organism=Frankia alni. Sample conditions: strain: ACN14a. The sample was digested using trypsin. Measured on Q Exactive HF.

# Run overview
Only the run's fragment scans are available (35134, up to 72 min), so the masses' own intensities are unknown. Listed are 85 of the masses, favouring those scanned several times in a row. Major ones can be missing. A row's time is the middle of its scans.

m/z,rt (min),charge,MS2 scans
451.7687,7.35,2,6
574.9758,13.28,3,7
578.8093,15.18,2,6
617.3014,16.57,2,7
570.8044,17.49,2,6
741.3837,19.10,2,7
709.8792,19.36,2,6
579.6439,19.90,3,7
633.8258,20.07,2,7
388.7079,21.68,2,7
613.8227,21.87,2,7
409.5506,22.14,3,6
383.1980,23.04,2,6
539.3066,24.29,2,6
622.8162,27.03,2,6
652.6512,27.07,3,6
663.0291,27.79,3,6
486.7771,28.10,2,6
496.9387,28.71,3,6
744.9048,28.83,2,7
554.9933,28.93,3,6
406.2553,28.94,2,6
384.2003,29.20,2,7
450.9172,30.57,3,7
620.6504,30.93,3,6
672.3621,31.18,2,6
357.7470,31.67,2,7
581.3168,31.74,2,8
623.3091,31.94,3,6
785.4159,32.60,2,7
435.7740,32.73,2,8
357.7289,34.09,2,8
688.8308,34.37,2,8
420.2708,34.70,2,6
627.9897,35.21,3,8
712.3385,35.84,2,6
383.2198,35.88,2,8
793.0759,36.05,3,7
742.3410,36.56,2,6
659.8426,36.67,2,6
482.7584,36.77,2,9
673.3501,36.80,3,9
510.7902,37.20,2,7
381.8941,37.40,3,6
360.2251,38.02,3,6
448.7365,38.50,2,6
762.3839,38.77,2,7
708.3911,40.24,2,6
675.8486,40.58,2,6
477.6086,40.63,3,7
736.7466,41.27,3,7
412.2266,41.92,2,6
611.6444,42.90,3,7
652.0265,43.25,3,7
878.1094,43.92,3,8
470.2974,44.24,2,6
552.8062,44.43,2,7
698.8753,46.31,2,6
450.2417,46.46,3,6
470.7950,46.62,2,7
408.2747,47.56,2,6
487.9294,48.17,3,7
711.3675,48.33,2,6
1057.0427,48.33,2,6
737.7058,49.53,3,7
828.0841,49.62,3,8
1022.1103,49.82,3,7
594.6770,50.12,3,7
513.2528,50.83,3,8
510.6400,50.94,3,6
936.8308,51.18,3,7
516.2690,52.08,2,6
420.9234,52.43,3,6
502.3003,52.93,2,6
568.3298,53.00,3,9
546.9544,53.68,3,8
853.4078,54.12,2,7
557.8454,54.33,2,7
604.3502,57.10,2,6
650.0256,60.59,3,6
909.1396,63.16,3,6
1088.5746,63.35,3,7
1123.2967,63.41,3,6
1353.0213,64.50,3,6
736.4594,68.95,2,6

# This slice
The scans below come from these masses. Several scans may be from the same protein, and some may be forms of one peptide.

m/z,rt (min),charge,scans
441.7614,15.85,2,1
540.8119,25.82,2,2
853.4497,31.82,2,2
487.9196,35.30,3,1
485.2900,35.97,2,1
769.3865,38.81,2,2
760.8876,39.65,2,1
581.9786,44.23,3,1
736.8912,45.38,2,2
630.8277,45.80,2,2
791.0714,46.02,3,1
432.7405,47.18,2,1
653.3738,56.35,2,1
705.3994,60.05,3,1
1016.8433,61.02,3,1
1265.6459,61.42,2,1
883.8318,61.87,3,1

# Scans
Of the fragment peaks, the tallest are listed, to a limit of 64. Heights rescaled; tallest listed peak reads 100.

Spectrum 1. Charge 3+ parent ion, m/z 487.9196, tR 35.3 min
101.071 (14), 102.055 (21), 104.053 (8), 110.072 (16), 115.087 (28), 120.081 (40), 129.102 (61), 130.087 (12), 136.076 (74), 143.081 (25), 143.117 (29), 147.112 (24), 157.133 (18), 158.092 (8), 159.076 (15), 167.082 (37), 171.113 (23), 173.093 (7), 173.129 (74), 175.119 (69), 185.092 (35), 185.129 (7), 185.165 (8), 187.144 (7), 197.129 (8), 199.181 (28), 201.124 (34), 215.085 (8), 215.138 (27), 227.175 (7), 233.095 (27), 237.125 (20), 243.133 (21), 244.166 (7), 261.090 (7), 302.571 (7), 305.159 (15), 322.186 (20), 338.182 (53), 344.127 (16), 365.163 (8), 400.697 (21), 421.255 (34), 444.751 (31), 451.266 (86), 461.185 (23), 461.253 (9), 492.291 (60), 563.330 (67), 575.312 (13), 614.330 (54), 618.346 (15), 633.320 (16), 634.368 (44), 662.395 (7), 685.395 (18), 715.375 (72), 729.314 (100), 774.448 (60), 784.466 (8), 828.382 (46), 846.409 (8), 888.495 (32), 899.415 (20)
Top candidate: AAARDEDVAAAVFR, near certain, 99%
Source protein: Endopeptidase IV (Protease IV, signal peptide peptidase) (sppA, Q0RCG7)
Fragment assignments: 175.119 [y1], 322.186 [y2], 421.255 [y3], 492.291 [y4], 563.330 [y5], 634.368 [y6], 143.081 [b2], 729.314 [b7], 365.163 [b7^2+], 828.382 [b8], 899.415 [b9], 158.092 [y1-17], 305.159 [y2-17], 115.087 [a2], 102.055 [imm(E)], 120.081 [imm(F)]

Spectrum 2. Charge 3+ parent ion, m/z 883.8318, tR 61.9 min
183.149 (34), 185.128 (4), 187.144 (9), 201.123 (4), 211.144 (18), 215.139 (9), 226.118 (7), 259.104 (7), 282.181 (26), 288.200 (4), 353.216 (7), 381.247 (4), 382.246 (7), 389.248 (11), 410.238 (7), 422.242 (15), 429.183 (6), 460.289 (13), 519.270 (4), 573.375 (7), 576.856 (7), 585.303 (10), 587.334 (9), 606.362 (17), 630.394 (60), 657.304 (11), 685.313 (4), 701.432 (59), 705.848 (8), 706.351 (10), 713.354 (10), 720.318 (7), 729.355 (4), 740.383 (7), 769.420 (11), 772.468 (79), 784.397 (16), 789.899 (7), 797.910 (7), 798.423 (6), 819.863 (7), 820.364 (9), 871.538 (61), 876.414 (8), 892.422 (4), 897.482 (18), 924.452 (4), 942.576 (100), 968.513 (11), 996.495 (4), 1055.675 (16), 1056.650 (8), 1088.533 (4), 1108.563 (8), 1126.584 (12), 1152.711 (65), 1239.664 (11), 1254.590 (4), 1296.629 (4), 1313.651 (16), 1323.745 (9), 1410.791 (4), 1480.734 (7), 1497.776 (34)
Top candidate: LAPAGPVYQAGTLSGNPIAVAAGLATLR, near certain, 99%
Source protein: Glutamate-1-semialdehyde 2,1-aminomutase (hemL, Q0RS03)
Fragment assignments: 288.200 [y2], 389.248 [y3], 460.289 [y4], 573.375 [y5], 630.394 [y6], 701.432 [y7], 772.468 [y8], 871.538 [y9], 942.576 [y10], 1055.675 [y11], 1152.711 [y12], 576.856 [y12^2+], 1410.791 [y15], 185.128 [b2], 282.181 [b3], 353.216 [b4], 410.238 [b5], 606.362 [b7], 769.420 [b8], 897.482 [b9], 968.513 [b10], 1126.584 [b12], 1239.664 [b13], 1497.776 [b16], 1108.563 [b12-18], 1480.734 [b16-17], 382.246 [a5], 183.149 [int(PI-28)], 187.144 [int(TL-28)], 201.123 [int(LS)], 211.144 [int(PI)], 215.139 [int(TL)], 226.118 [int(PAG)], 259.104 [int(SGN)], 381.247 [int(PIAV)], 422.242 [int(PAGPV)], 585.303 [int(PAGPVY)]

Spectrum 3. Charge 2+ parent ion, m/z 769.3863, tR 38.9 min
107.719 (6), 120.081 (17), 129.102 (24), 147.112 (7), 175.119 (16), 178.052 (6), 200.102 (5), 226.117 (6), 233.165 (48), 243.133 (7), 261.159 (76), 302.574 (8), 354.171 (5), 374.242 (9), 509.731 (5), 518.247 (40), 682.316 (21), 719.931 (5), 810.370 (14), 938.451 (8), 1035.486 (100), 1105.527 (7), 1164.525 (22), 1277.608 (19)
Top candidate: IFIEPQQGASYER, near certain, 99%
Source protein: Monooxygenase (FRAAL4802, Q0RGE4)
Fragment assignments: 175.119 [y1], 682.316 [y6], 810.370 [y7], 1035.486 [y9], 518.247 [y9^2+], 1164.525 [y10], 1277.608 [y11], 261.159 [b2], 374.242 [b3], 509.731 [y9-17^2+], 233.165 [a2], 226.117 [int(PQ)], 243.133 [int(IE)], 120.081 [imm(F)]

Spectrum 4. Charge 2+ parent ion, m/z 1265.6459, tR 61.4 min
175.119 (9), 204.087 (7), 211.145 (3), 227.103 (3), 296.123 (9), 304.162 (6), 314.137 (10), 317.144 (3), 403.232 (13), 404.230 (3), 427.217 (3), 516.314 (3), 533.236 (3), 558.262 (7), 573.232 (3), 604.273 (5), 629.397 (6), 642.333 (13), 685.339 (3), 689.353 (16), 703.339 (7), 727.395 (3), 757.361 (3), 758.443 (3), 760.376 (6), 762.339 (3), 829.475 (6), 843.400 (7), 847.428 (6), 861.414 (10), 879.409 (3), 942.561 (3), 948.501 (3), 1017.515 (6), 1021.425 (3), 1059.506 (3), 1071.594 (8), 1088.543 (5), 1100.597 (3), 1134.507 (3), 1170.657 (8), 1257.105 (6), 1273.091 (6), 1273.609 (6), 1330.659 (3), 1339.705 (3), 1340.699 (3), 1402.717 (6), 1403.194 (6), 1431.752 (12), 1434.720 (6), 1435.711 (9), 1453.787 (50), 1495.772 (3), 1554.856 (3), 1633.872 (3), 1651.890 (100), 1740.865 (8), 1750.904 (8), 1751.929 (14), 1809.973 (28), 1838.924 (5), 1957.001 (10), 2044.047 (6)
Top candidate: AVSAGTSFGTPTPGEVELAELIVER, very likely, 90%
Source protein: Glutamate-1-semialdehyde 2,1-aminomutase (hemL, Q0RS03)
Fragment assignments: 175.119 [y1], 304.162 [y2], 403.232 [y3], 516.314 [y4], 629.397 [y5], 758.443 [y6], 829.475 [y7], 942.561 [y8], 1071.594 [y9], 1170.657 [y10], 1453.787 [y13], 727.395 [y13^2+], 1554.856 [y14], 1651.890 [y15], 1809.973 [y17], 1957.001 [y18], 2044.047 [y19], 879.409 [b10], 1339.705 [y12-17], 1633.872 [y15-18], 703.339 [b8-18], 760.376 [b9-18], 861.414 [b10-18], 1059.506 [b12-18], 317.144 [int(SAGT)], 1340.699 [y12-17 isotope]

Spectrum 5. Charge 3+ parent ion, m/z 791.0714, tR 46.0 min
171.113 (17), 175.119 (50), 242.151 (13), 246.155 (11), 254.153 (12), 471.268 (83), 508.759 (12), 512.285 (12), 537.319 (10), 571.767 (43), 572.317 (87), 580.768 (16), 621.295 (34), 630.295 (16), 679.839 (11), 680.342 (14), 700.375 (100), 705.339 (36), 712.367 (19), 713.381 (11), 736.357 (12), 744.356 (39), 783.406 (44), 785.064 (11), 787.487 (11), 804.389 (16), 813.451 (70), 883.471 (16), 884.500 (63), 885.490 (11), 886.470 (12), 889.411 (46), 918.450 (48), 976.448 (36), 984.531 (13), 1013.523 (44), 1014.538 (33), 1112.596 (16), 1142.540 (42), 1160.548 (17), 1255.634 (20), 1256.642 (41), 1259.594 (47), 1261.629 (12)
Top candidate: GAVFDRGADSPSVVEALQTPAQR, near certain, 99%
Source protein: Coenzyme F420 biosynthesis-associated protein (FRAAL6586, Q0RBH7)
Fragment assignments: 175.119 [y1], 471.268 [y4], 572.317 [y5], 700.375 [y6], 813.451 [y7], 884.500 [y8], 1013.523 [y9], 1112.596 [y10], 889.411 [b9], 976.448 [b10], 1160.548 [b12], 580.768 [b12^2+], 1259.594 [b13], 630.295 [b13^2+], 679.839 [b14^2+], 744.356 [b15^2+], 1142.540 [b12-18], 571.767 [b12-18^2+], 621.295 [b13-18^2+], 785.064 [precursor-18^3+], 171.113 [int(AV)], 242.151 [int(LQ)], 680.342 [b14^2+ isotope]

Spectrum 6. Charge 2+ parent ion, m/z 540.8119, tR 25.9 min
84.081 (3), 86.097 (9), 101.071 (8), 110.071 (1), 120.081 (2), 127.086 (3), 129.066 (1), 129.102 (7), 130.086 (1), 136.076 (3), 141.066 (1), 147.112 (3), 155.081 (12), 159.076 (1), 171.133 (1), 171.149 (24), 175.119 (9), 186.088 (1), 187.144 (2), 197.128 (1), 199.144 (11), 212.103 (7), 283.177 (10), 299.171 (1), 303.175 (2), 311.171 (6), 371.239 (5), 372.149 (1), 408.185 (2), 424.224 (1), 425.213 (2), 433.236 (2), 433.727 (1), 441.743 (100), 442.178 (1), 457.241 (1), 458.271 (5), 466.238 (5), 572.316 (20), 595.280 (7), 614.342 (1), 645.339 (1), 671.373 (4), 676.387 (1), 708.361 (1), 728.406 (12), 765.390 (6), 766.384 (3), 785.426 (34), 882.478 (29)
Top candidate: VVPGGVNSPVR, near certain, 99%
Source protein: Glutamate-1-semialdehyde 2,1-aminomutase (hemL, Q0RS03)
Fragment assignments: 175.119 [y1], 371.239 [y3], 458.271 [y4], 572.316 [y5], 728.406 [y7], 785.426 [y8], 882.478 [y9], 441.743 [y9^2+], 199.144 [b2], 171.149 [a2], 127.086 [int(PG-28)], 155.081 [int(PG)], 197.128 [int(VP)], 212.103 [int(PGG)], 311.171 [int(VPGG)], 425.213 [int(PGGVN)]

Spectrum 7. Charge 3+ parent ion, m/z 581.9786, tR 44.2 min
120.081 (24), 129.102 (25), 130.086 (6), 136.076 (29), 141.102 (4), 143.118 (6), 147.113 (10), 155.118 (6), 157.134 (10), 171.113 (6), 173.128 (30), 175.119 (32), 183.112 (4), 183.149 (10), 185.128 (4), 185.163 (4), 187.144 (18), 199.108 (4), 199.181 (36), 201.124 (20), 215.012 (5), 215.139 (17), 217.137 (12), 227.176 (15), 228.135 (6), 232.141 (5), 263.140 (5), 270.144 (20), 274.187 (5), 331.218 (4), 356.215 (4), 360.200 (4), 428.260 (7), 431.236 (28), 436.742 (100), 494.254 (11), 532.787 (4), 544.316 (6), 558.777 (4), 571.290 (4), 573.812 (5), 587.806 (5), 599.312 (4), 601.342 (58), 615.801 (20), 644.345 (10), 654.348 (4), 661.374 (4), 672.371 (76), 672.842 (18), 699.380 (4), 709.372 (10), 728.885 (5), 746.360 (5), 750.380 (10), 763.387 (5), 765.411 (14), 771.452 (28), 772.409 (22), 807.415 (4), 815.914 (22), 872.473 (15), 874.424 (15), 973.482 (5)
Top candidate: IIESSSEQVVAGIAQGR, near certain, 99%
Source protein: Endopeptidase IV (Protease IV, signal peptide peptidase) (sppA, Q0RCG7)
Fragment assignments: 175.119 [y1], 232.141 [y2], 360.200 [y3], 431.236 [y4], 544.316 [y5], 601.342 [y6], 672.371 [y7], 771.452 [y8], 815.914 [y16^2+], 227.176 [b2], 356.215 [b3], 746.360 [b7], 874.424 [b8], 973.482 [b9], 750.380 [y15-18^2+], 807.415 [y16-17^2+], 599.312 [b6-18], 199.181 [a2], 228.135 [int(VAG)]

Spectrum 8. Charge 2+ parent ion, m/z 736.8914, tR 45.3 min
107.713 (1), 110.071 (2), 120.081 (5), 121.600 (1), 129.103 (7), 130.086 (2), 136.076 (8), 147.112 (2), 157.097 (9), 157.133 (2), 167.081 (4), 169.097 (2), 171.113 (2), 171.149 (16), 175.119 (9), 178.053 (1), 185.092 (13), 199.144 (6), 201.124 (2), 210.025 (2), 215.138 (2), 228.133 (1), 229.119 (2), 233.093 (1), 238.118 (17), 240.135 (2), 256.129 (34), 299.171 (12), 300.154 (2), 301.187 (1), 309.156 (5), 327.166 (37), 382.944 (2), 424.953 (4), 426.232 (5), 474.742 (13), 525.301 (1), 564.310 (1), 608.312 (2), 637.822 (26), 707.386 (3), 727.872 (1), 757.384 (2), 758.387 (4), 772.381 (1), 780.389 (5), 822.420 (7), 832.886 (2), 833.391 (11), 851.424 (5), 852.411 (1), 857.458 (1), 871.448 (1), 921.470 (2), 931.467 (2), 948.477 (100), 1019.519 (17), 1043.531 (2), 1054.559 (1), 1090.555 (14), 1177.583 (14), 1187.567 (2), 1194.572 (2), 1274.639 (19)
Top candidate: VVPSAAPASEELFR, near certain, 99%
Source protein: Glutamate-1-semialdehyde 2,1-aminomutase (hemL, Q0RS03)
Fragment assignments: 175.119 [y1], 564.310 [y4], 780.389 [y6], 851.424 [y7], 948.477 [y8], 474.742 [y8^2+], 1019.519 [y9], 1090.555 [y10], 1177.583 [y11], 1274.639 [y12], 637.822 [y12^2+], 199.144 [b2], 525.301 [b6], 171.149 [a2], 157.097 [int(PS-28)], 167.081 [int(PS-18)], 169.097 [int(AP)], 185.092 [int(PS)], 238.118 [int(PSA-18)], 240.135 [int(AAP)], 256.129 [int(PSA)], 327.166 [int(PSAA)], 120.081 [imm(F)]

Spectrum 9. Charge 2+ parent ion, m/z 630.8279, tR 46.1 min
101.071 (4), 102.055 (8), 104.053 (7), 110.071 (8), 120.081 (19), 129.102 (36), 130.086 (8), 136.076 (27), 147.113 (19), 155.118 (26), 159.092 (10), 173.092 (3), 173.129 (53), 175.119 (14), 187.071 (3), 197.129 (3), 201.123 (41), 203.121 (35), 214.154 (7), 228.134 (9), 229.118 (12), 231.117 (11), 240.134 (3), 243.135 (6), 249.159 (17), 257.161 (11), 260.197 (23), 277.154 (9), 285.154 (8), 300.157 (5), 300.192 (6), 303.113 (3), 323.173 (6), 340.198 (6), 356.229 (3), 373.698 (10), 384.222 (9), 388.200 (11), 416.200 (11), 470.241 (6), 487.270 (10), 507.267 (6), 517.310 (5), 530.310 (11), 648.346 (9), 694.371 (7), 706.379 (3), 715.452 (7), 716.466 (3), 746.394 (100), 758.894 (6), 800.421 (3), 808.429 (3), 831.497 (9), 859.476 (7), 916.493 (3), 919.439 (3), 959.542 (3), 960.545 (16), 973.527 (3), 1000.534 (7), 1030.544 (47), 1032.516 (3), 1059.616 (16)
Top candidate: VMGGGLPAAAFGGR, near certain, 99%
Source protein: Glutamate-1-semialdehyde 2,1-aminomutase (hemL, Q0RS03)
Fragment assignments: 175.119 [y1], 507.267 [y5], 746.394 [y8], 373.698 [y8^2+], 859.476 [y9], 916.493 [y10], 973.527 [y11], 487.270 [y11^2+], 1030.544 [y12], 231.117 [b2], 203.121 [a2], 228.134 [int(GGL)], 240.134 [int(PAA)], 285.154 [int(GGGL)], 303.113 [int(MGGG)], 104.053 [imm(M)], 120.081 [imm(F)]

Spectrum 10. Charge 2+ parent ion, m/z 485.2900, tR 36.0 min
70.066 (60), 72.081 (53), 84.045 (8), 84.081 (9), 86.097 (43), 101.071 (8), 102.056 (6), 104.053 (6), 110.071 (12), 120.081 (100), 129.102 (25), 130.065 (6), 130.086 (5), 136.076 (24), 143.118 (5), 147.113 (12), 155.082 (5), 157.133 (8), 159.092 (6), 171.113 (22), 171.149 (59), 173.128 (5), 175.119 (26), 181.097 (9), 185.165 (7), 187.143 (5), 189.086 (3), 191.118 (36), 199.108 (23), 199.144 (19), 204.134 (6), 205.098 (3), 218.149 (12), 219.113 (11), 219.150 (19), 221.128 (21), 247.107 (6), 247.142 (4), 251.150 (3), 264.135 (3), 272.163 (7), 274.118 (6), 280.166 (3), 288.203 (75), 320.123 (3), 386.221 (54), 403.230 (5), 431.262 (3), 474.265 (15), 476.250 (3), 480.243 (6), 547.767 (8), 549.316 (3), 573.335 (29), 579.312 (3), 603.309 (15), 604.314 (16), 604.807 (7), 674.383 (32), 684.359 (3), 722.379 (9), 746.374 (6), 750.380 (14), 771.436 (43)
Top candidate: VVPTVADIR, near certain, 99%
Source protein: Coenzyme F420 biosynthesis-associated protein (FRAAL6586, Q0RBH7)
Fragment assignments: 175.119 [y1], 288.203 [y2], 403.230 [y3], 474.265 [y4], 573.335 [y5], 674.383 [y6], 771.436 [y7], 386.221 [y7^2+], 199.144 [b2], 171.149 [a2], 143.118 [int(VA-28)], 171.113 [int(VA)], 181.097 [int(PT-18)], 199.108 [int(PT)], 272.163 [int(TVA)], 70.066 [imm(P)], 72.081 [imm(V)], 86.097 [imm(L/I)]

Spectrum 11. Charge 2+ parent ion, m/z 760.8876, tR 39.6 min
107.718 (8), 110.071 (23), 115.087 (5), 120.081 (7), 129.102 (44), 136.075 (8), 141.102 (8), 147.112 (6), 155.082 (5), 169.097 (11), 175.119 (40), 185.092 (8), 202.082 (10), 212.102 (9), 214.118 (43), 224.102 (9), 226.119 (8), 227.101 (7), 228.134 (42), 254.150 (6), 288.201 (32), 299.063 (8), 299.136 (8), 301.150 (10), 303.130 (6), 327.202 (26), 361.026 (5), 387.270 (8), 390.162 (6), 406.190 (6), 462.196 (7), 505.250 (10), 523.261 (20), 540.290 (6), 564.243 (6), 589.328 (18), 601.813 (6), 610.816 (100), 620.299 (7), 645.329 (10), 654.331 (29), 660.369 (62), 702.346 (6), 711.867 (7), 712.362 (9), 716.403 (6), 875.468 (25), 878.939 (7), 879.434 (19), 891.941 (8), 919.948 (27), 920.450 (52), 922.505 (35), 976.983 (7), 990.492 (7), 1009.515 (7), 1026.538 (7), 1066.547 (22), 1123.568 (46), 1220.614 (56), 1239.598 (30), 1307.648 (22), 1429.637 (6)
Top candidate: VNSPGGSYVASDLVR, near certain, 99%
Source protein: Endopeptidase IV (Protease IV, signal peptide peptidase) (sppA, Q0RCG7)
Fragment assignments: 175.119 [y1], 387.270 [y3], 589.328 [y5], 660.369 [y6], 922.505 [y8], 1009.515 [y9], 1066.547 [y10], 1123.568 [y11], 1220.614 [y12], 610.816 [y12^2+], 1307.648 [y13], 654.331 [y13^2+], 214.118 [b2], 301.150 [b3], 601.813 [y12-18^2+], 645.329 [y13-18^2+], 702.346 [y14-18^2+], 155.082 [int(PG)], 185.092 [int(SP)], 202.082 [int(NS)], 212.102 [int(PGG)], 299.136 [int(NSP)], 462.196 [int(PGGSY)], 136.075 [imm(Y)]

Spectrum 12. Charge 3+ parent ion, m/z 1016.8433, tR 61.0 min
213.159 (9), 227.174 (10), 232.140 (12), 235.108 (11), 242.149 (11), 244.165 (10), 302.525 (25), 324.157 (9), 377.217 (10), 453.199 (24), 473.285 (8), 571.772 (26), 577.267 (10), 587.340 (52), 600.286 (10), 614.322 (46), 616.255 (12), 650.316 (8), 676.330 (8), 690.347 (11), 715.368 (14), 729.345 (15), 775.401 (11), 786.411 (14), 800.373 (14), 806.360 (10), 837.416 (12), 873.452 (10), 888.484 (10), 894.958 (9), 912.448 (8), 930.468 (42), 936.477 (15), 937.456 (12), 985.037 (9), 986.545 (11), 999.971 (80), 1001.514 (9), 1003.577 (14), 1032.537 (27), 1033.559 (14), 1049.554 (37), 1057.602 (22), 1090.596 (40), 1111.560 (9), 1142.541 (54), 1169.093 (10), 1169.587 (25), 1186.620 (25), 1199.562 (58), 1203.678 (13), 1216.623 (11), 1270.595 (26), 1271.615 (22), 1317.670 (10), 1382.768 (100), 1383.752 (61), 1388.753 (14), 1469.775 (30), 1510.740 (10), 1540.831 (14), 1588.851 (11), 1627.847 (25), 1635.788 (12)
Top candidate: VLGQYEVFLPPEEYLAGPDGSATPDAVGR isolated at M+1, very likely, 90%
Source protein: Coenzyme F420 biosynthesis-associated protein (FRAAL6586, Q0RBH7)
Fragment assignments: 232.140 [y2], 614.322 [y6], 715.368 [y7], 786.411 [y8], 873.452 [y9], 930.468 [y10], 1142.541 [y12], 571.772 [y12^2+], 1199.562 [y13], 600.286 [y13^2+], 1270.595 [y14], 999.971 [y20^2+], 213.159 [b2], 690.347 [b6], 936.477 [b8], 1049.554 [b9], 912.448 [y10-18], 1032.537 [b9-17], 242.149 [int(LAG)], 324.157 [int(PPE)], 453.199 [int(PPEE)], 616.255 [int(PPEEY)], 729.345 [int(PPEEYL)]

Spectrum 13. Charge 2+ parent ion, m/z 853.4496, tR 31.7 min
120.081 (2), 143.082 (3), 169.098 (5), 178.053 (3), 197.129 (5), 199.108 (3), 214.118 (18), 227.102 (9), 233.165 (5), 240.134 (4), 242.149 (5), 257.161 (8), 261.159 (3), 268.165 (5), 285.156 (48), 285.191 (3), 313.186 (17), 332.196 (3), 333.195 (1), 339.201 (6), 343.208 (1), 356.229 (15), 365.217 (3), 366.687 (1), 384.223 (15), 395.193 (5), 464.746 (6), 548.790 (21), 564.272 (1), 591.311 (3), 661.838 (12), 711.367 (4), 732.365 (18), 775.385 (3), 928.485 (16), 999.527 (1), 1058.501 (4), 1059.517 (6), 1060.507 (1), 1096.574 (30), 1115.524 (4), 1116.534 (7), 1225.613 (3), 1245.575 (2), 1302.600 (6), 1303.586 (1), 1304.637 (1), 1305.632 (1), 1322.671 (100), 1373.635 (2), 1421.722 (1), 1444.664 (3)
Top candidate: AAAAVPEPAPVPATSGGRS, near certain, 99%
Source protein: Glutamate-1-semialdehyde 2,1-aminomutase (hemL, Q0RS03)
Fragment assignments: 564.272 [y6], 732.365 [y8], 928.485 [y10], 464.746 [y10^2+], 999.527 [y11], 1096.574 [y12], 548.790 [y12^2+], 1225.613 [y13], 1322.671 [y14], 661.838 [y14^2+], 711.367 [y15^2+], 143.082 [b2], 214.118 [b3], 285.156 [b4], 384.223 [b5], 1305.632 [y14-17], 257.161 [a4], 356.229 [a5], 169.098 [int(PA)], 197.129 [int(VP)], 199.108 [int(PE-28)], 227.102 [int(PE)], 242.149 [int(AAV)], 268.165 [int(AVP)], 313.186 [int(AAAV)], 339.201 [int(AAVP)], 365.217 [int(PAPV)], 395.193 [int(PEPA)], 591.311 [int(PEPAPV)]

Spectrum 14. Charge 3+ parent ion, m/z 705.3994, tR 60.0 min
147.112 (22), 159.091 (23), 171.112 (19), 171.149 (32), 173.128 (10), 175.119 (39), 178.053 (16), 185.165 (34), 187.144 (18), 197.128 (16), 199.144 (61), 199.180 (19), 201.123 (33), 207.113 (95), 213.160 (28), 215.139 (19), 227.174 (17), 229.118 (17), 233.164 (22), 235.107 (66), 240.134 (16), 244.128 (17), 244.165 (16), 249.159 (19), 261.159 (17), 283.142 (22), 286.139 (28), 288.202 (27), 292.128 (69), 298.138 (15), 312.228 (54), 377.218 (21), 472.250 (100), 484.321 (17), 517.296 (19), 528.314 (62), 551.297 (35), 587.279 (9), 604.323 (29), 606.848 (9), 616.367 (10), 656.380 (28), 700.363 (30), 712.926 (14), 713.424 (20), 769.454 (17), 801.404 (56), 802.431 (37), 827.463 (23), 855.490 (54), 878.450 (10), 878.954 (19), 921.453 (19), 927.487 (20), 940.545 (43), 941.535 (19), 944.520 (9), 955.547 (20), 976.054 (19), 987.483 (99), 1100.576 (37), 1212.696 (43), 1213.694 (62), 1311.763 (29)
Top candidate: YAGIGDIIVGTVKDALPGAGVK, near certain, 99%
Source protein: Large ribosomal subunit protein uL14 (rplN, Q0RRR1)
Fragment assignments: 147.112 [y1], 528.314 [y6], 827.463 [y9], 955.547 [y10], 1212.696 [y13], 606.848 [y13^2+], 1311.763 [y14], 656.380 [y14^2+], 712.926 [y15^2+], 855.490 [y18^2+], 940.545 [y20^2+], 976.054 [y21^2+], 235.107 [b2], 292.128 [b3], 207.113 [a2], 286.139 [int(IGD)], 713.424 [y15^2+ isotope], 1213.694 [y13 isotope]

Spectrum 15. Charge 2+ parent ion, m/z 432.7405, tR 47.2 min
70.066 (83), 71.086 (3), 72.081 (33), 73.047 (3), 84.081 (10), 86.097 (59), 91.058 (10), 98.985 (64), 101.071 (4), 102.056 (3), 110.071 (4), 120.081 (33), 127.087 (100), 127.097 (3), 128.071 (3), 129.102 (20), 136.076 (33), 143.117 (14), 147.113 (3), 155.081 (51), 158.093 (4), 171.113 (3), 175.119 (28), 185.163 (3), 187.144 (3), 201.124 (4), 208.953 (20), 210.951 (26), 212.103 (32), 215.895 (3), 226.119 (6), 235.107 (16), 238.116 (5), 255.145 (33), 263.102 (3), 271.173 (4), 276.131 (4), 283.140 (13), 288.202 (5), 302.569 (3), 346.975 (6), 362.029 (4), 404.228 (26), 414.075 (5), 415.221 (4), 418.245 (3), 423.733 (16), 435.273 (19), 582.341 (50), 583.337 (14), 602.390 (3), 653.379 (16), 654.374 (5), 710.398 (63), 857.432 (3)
Top candidate: GPGAFFLR, near certain, 99%
Source protein: Endopeptidase IV (Protease IV, signal peptide peptidase) (sppA, Q0RCG7)
Fragment assignments: 175.119 [y1], 288.202 [y2], 435.273 [y3], 582.341 [y4], 653.379 [y5], 710.398 [y6], 404.228 [y7^2+], 155.081 [b2], 212.103 [b3], 283.140 [b4], 158.093 [y1-17], 271.173 [y2-17], 418.245 [y3-17], 127.087 [a2], 255.145 [a4], 423.733 [precursor-18^2+], 226.119 [int(PGA)], 70.066 [imm(P)], 86.097 [imm(L/I)], 120.081 [imm(F)]

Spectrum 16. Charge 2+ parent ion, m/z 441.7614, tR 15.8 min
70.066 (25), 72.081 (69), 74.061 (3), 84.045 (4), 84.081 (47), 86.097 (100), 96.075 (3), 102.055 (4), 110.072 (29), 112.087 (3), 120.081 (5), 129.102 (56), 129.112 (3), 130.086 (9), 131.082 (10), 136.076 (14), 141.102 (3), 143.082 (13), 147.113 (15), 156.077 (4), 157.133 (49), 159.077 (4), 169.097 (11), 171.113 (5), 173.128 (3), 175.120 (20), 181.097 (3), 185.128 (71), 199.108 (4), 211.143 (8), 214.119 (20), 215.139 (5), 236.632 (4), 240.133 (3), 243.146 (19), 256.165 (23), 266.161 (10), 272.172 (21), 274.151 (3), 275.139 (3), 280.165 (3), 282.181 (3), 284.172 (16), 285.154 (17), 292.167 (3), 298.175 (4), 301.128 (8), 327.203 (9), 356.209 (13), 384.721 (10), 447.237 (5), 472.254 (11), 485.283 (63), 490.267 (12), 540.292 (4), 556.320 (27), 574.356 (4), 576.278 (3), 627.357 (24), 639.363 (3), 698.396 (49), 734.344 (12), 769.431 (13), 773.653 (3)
Top candidate: IAAAAPAAAR, near certain, 99%
Source protein: Glutamate-1-semialdehyde 2,1-aminomutase (hemL, Q0RS03)
Fragment assignments: 175.120 [y1], 485.283 [y5], 243.146 [y5^2+], 556.320 [y6], 627.357 [y7], 698.396 [y8], 769.431 [y9], 185.128 [b2], 256.165 [b3], 327.203 [b4], 157.133 [a2], 141.102 [int(AP-28)], 143.082 [int(AA)], 169.097 [int(AP)], 214.119 [int(AAA)], 240.133 [int(AAP)], 285.154 [int(AAAA)], 70.066 [imm(P)], 86.097 [imm(L/I)], 112.087 [imm(R-17)], 129.112 [imm(R)]

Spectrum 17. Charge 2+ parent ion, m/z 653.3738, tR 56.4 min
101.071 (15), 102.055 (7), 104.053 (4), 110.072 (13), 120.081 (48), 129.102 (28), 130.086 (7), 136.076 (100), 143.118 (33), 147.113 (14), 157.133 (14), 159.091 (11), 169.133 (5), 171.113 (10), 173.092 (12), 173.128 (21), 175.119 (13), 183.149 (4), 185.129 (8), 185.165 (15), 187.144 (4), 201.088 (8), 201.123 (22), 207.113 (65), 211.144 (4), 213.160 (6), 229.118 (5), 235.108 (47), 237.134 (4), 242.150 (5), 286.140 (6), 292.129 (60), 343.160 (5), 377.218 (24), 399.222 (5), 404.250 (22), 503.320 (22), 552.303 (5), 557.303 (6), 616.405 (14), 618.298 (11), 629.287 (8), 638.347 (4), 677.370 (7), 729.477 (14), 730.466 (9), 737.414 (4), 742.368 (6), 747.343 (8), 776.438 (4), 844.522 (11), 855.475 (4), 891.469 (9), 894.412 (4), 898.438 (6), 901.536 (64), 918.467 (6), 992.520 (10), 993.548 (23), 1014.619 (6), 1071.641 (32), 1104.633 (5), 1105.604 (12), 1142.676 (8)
Relative to scan 14, the neutral mass is about 808.44 Da lighter. Shared peaks include scan 14's b2, b3 and y1. Shifted by that mass: scan 14's y13 to 404.250 (y4 here), y14 to 503.320 (y5 here).
Top candidate: YAGIGDIIVGTVK, near certain, 99%
Source protein: Large ribosomal subunit protein uL14 (rplN, Q0RRR1)
Fragment assignments: 147.113 [y1], 404.250 [y4], 503.320 [y5], 616.405 [y6], 844.522 [y8], 901.536 [y9], 1014.619 [y10], 1071.641 [y11], 1142.676 [y12], 235.108 [b2], 292.129 [b3], 129.102 [y1-18], 130.086 [y1-17], 207.113 [a2], 143.118 [int(GI-28)], 171.113 [int(GI)], 173.128 [int(TV-28)], 185.165 [int(IV-28)], 201.123 [int(TV)], 213.160 [int(IV)], 229.118 [int(DI)], 242.150 [int(AGI)], 286.140 [int(IGD)], 343.160 [int(GIGD)], 399.222 [int(IGDI)], 136.076 [imm(Y)]

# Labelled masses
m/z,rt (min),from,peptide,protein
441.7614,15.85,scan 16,IAAAAPAAAR,hemL
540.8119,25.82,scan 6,VVPGGVNSPVR,hemL
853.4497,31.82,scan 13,AAAAVPEPAPVPATSGGRS,hemL
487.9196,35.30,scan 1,AAARDEDVAAAVFR,sppA
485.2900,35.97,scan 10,VVPTVADIR,Coenzyme F420 biosynthesis-associated protein (Q0RBH7)
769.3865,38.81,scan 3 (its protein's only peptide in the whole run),IFIEPQQGASYER,Monooxygenase (Q0RGE4) (rests on one peptide)
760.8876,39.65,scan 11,VNSPGGSYVASDLVR,sppA
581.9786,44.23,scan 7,IIESSSEQVVAGIAQGR,sppA
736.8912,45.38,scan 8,VVPSAAPASEELFR,hemL
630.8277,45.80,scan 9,VMGGGLPAAAFGGR,hemL
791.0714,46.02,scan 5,GAVFDRGADSPSVVEALQTPAQR,Coenzyme F420 biosynthesis-associated protein (Q0RBH7)
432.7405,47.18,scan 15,GPGAFFLR,sppA
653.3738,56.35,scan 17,YAGIGDIIVGTVK,rplN
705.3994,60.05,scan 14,YAGIGDIIVGTVKDALPGAGVK,rplN
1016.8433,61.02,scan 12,VLGQYEVFLPPEEYLAGPDGSATPDAVGR isolated at M+1,Coenzyme F420 biosynthesis-associated protein (Q0RBH7)
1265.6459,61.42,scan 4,AVSAGTSFGTPTPGEVELAELIVER,hemL
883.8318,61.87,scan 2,LAPAGPVYQAGTLSGNPIAVAAGLATLR,hemL

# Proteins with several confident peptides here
- Scans 1, 7, 11 and 15: 4 peptides of Endopeptidase IV (Protease IV, signal peptide peptidase) (sppA, Q0RCG7). These scans cover residues 191-207, 360-367 and 456-484 of its 772 residues.
- Scans 2, 4, 6, 8, 9, 13 and 16: 7 peptides of Glutamate-1-semialdehyde 2,1-aminomutase (hemL, Q0RS03). These scans cover residues 4-17, 22-32, 86-110, 278-291, 298-325 and 426-454 of its 454 residues.
- Scans 5, 10 and 12: 3 peptides of Coenzyme F420 biosynthesis-associated protein (FRAAL6586, Q0RBH7). These scans cover residues 122-150, 228-250 and 278-286 of its 370 residues.
- Scans 14 and 17: 2 peptides of Large ribosomal subunit protein uL14 (rplN, Q0RRR1). These scans cover residues 32-53 of its 122 residues.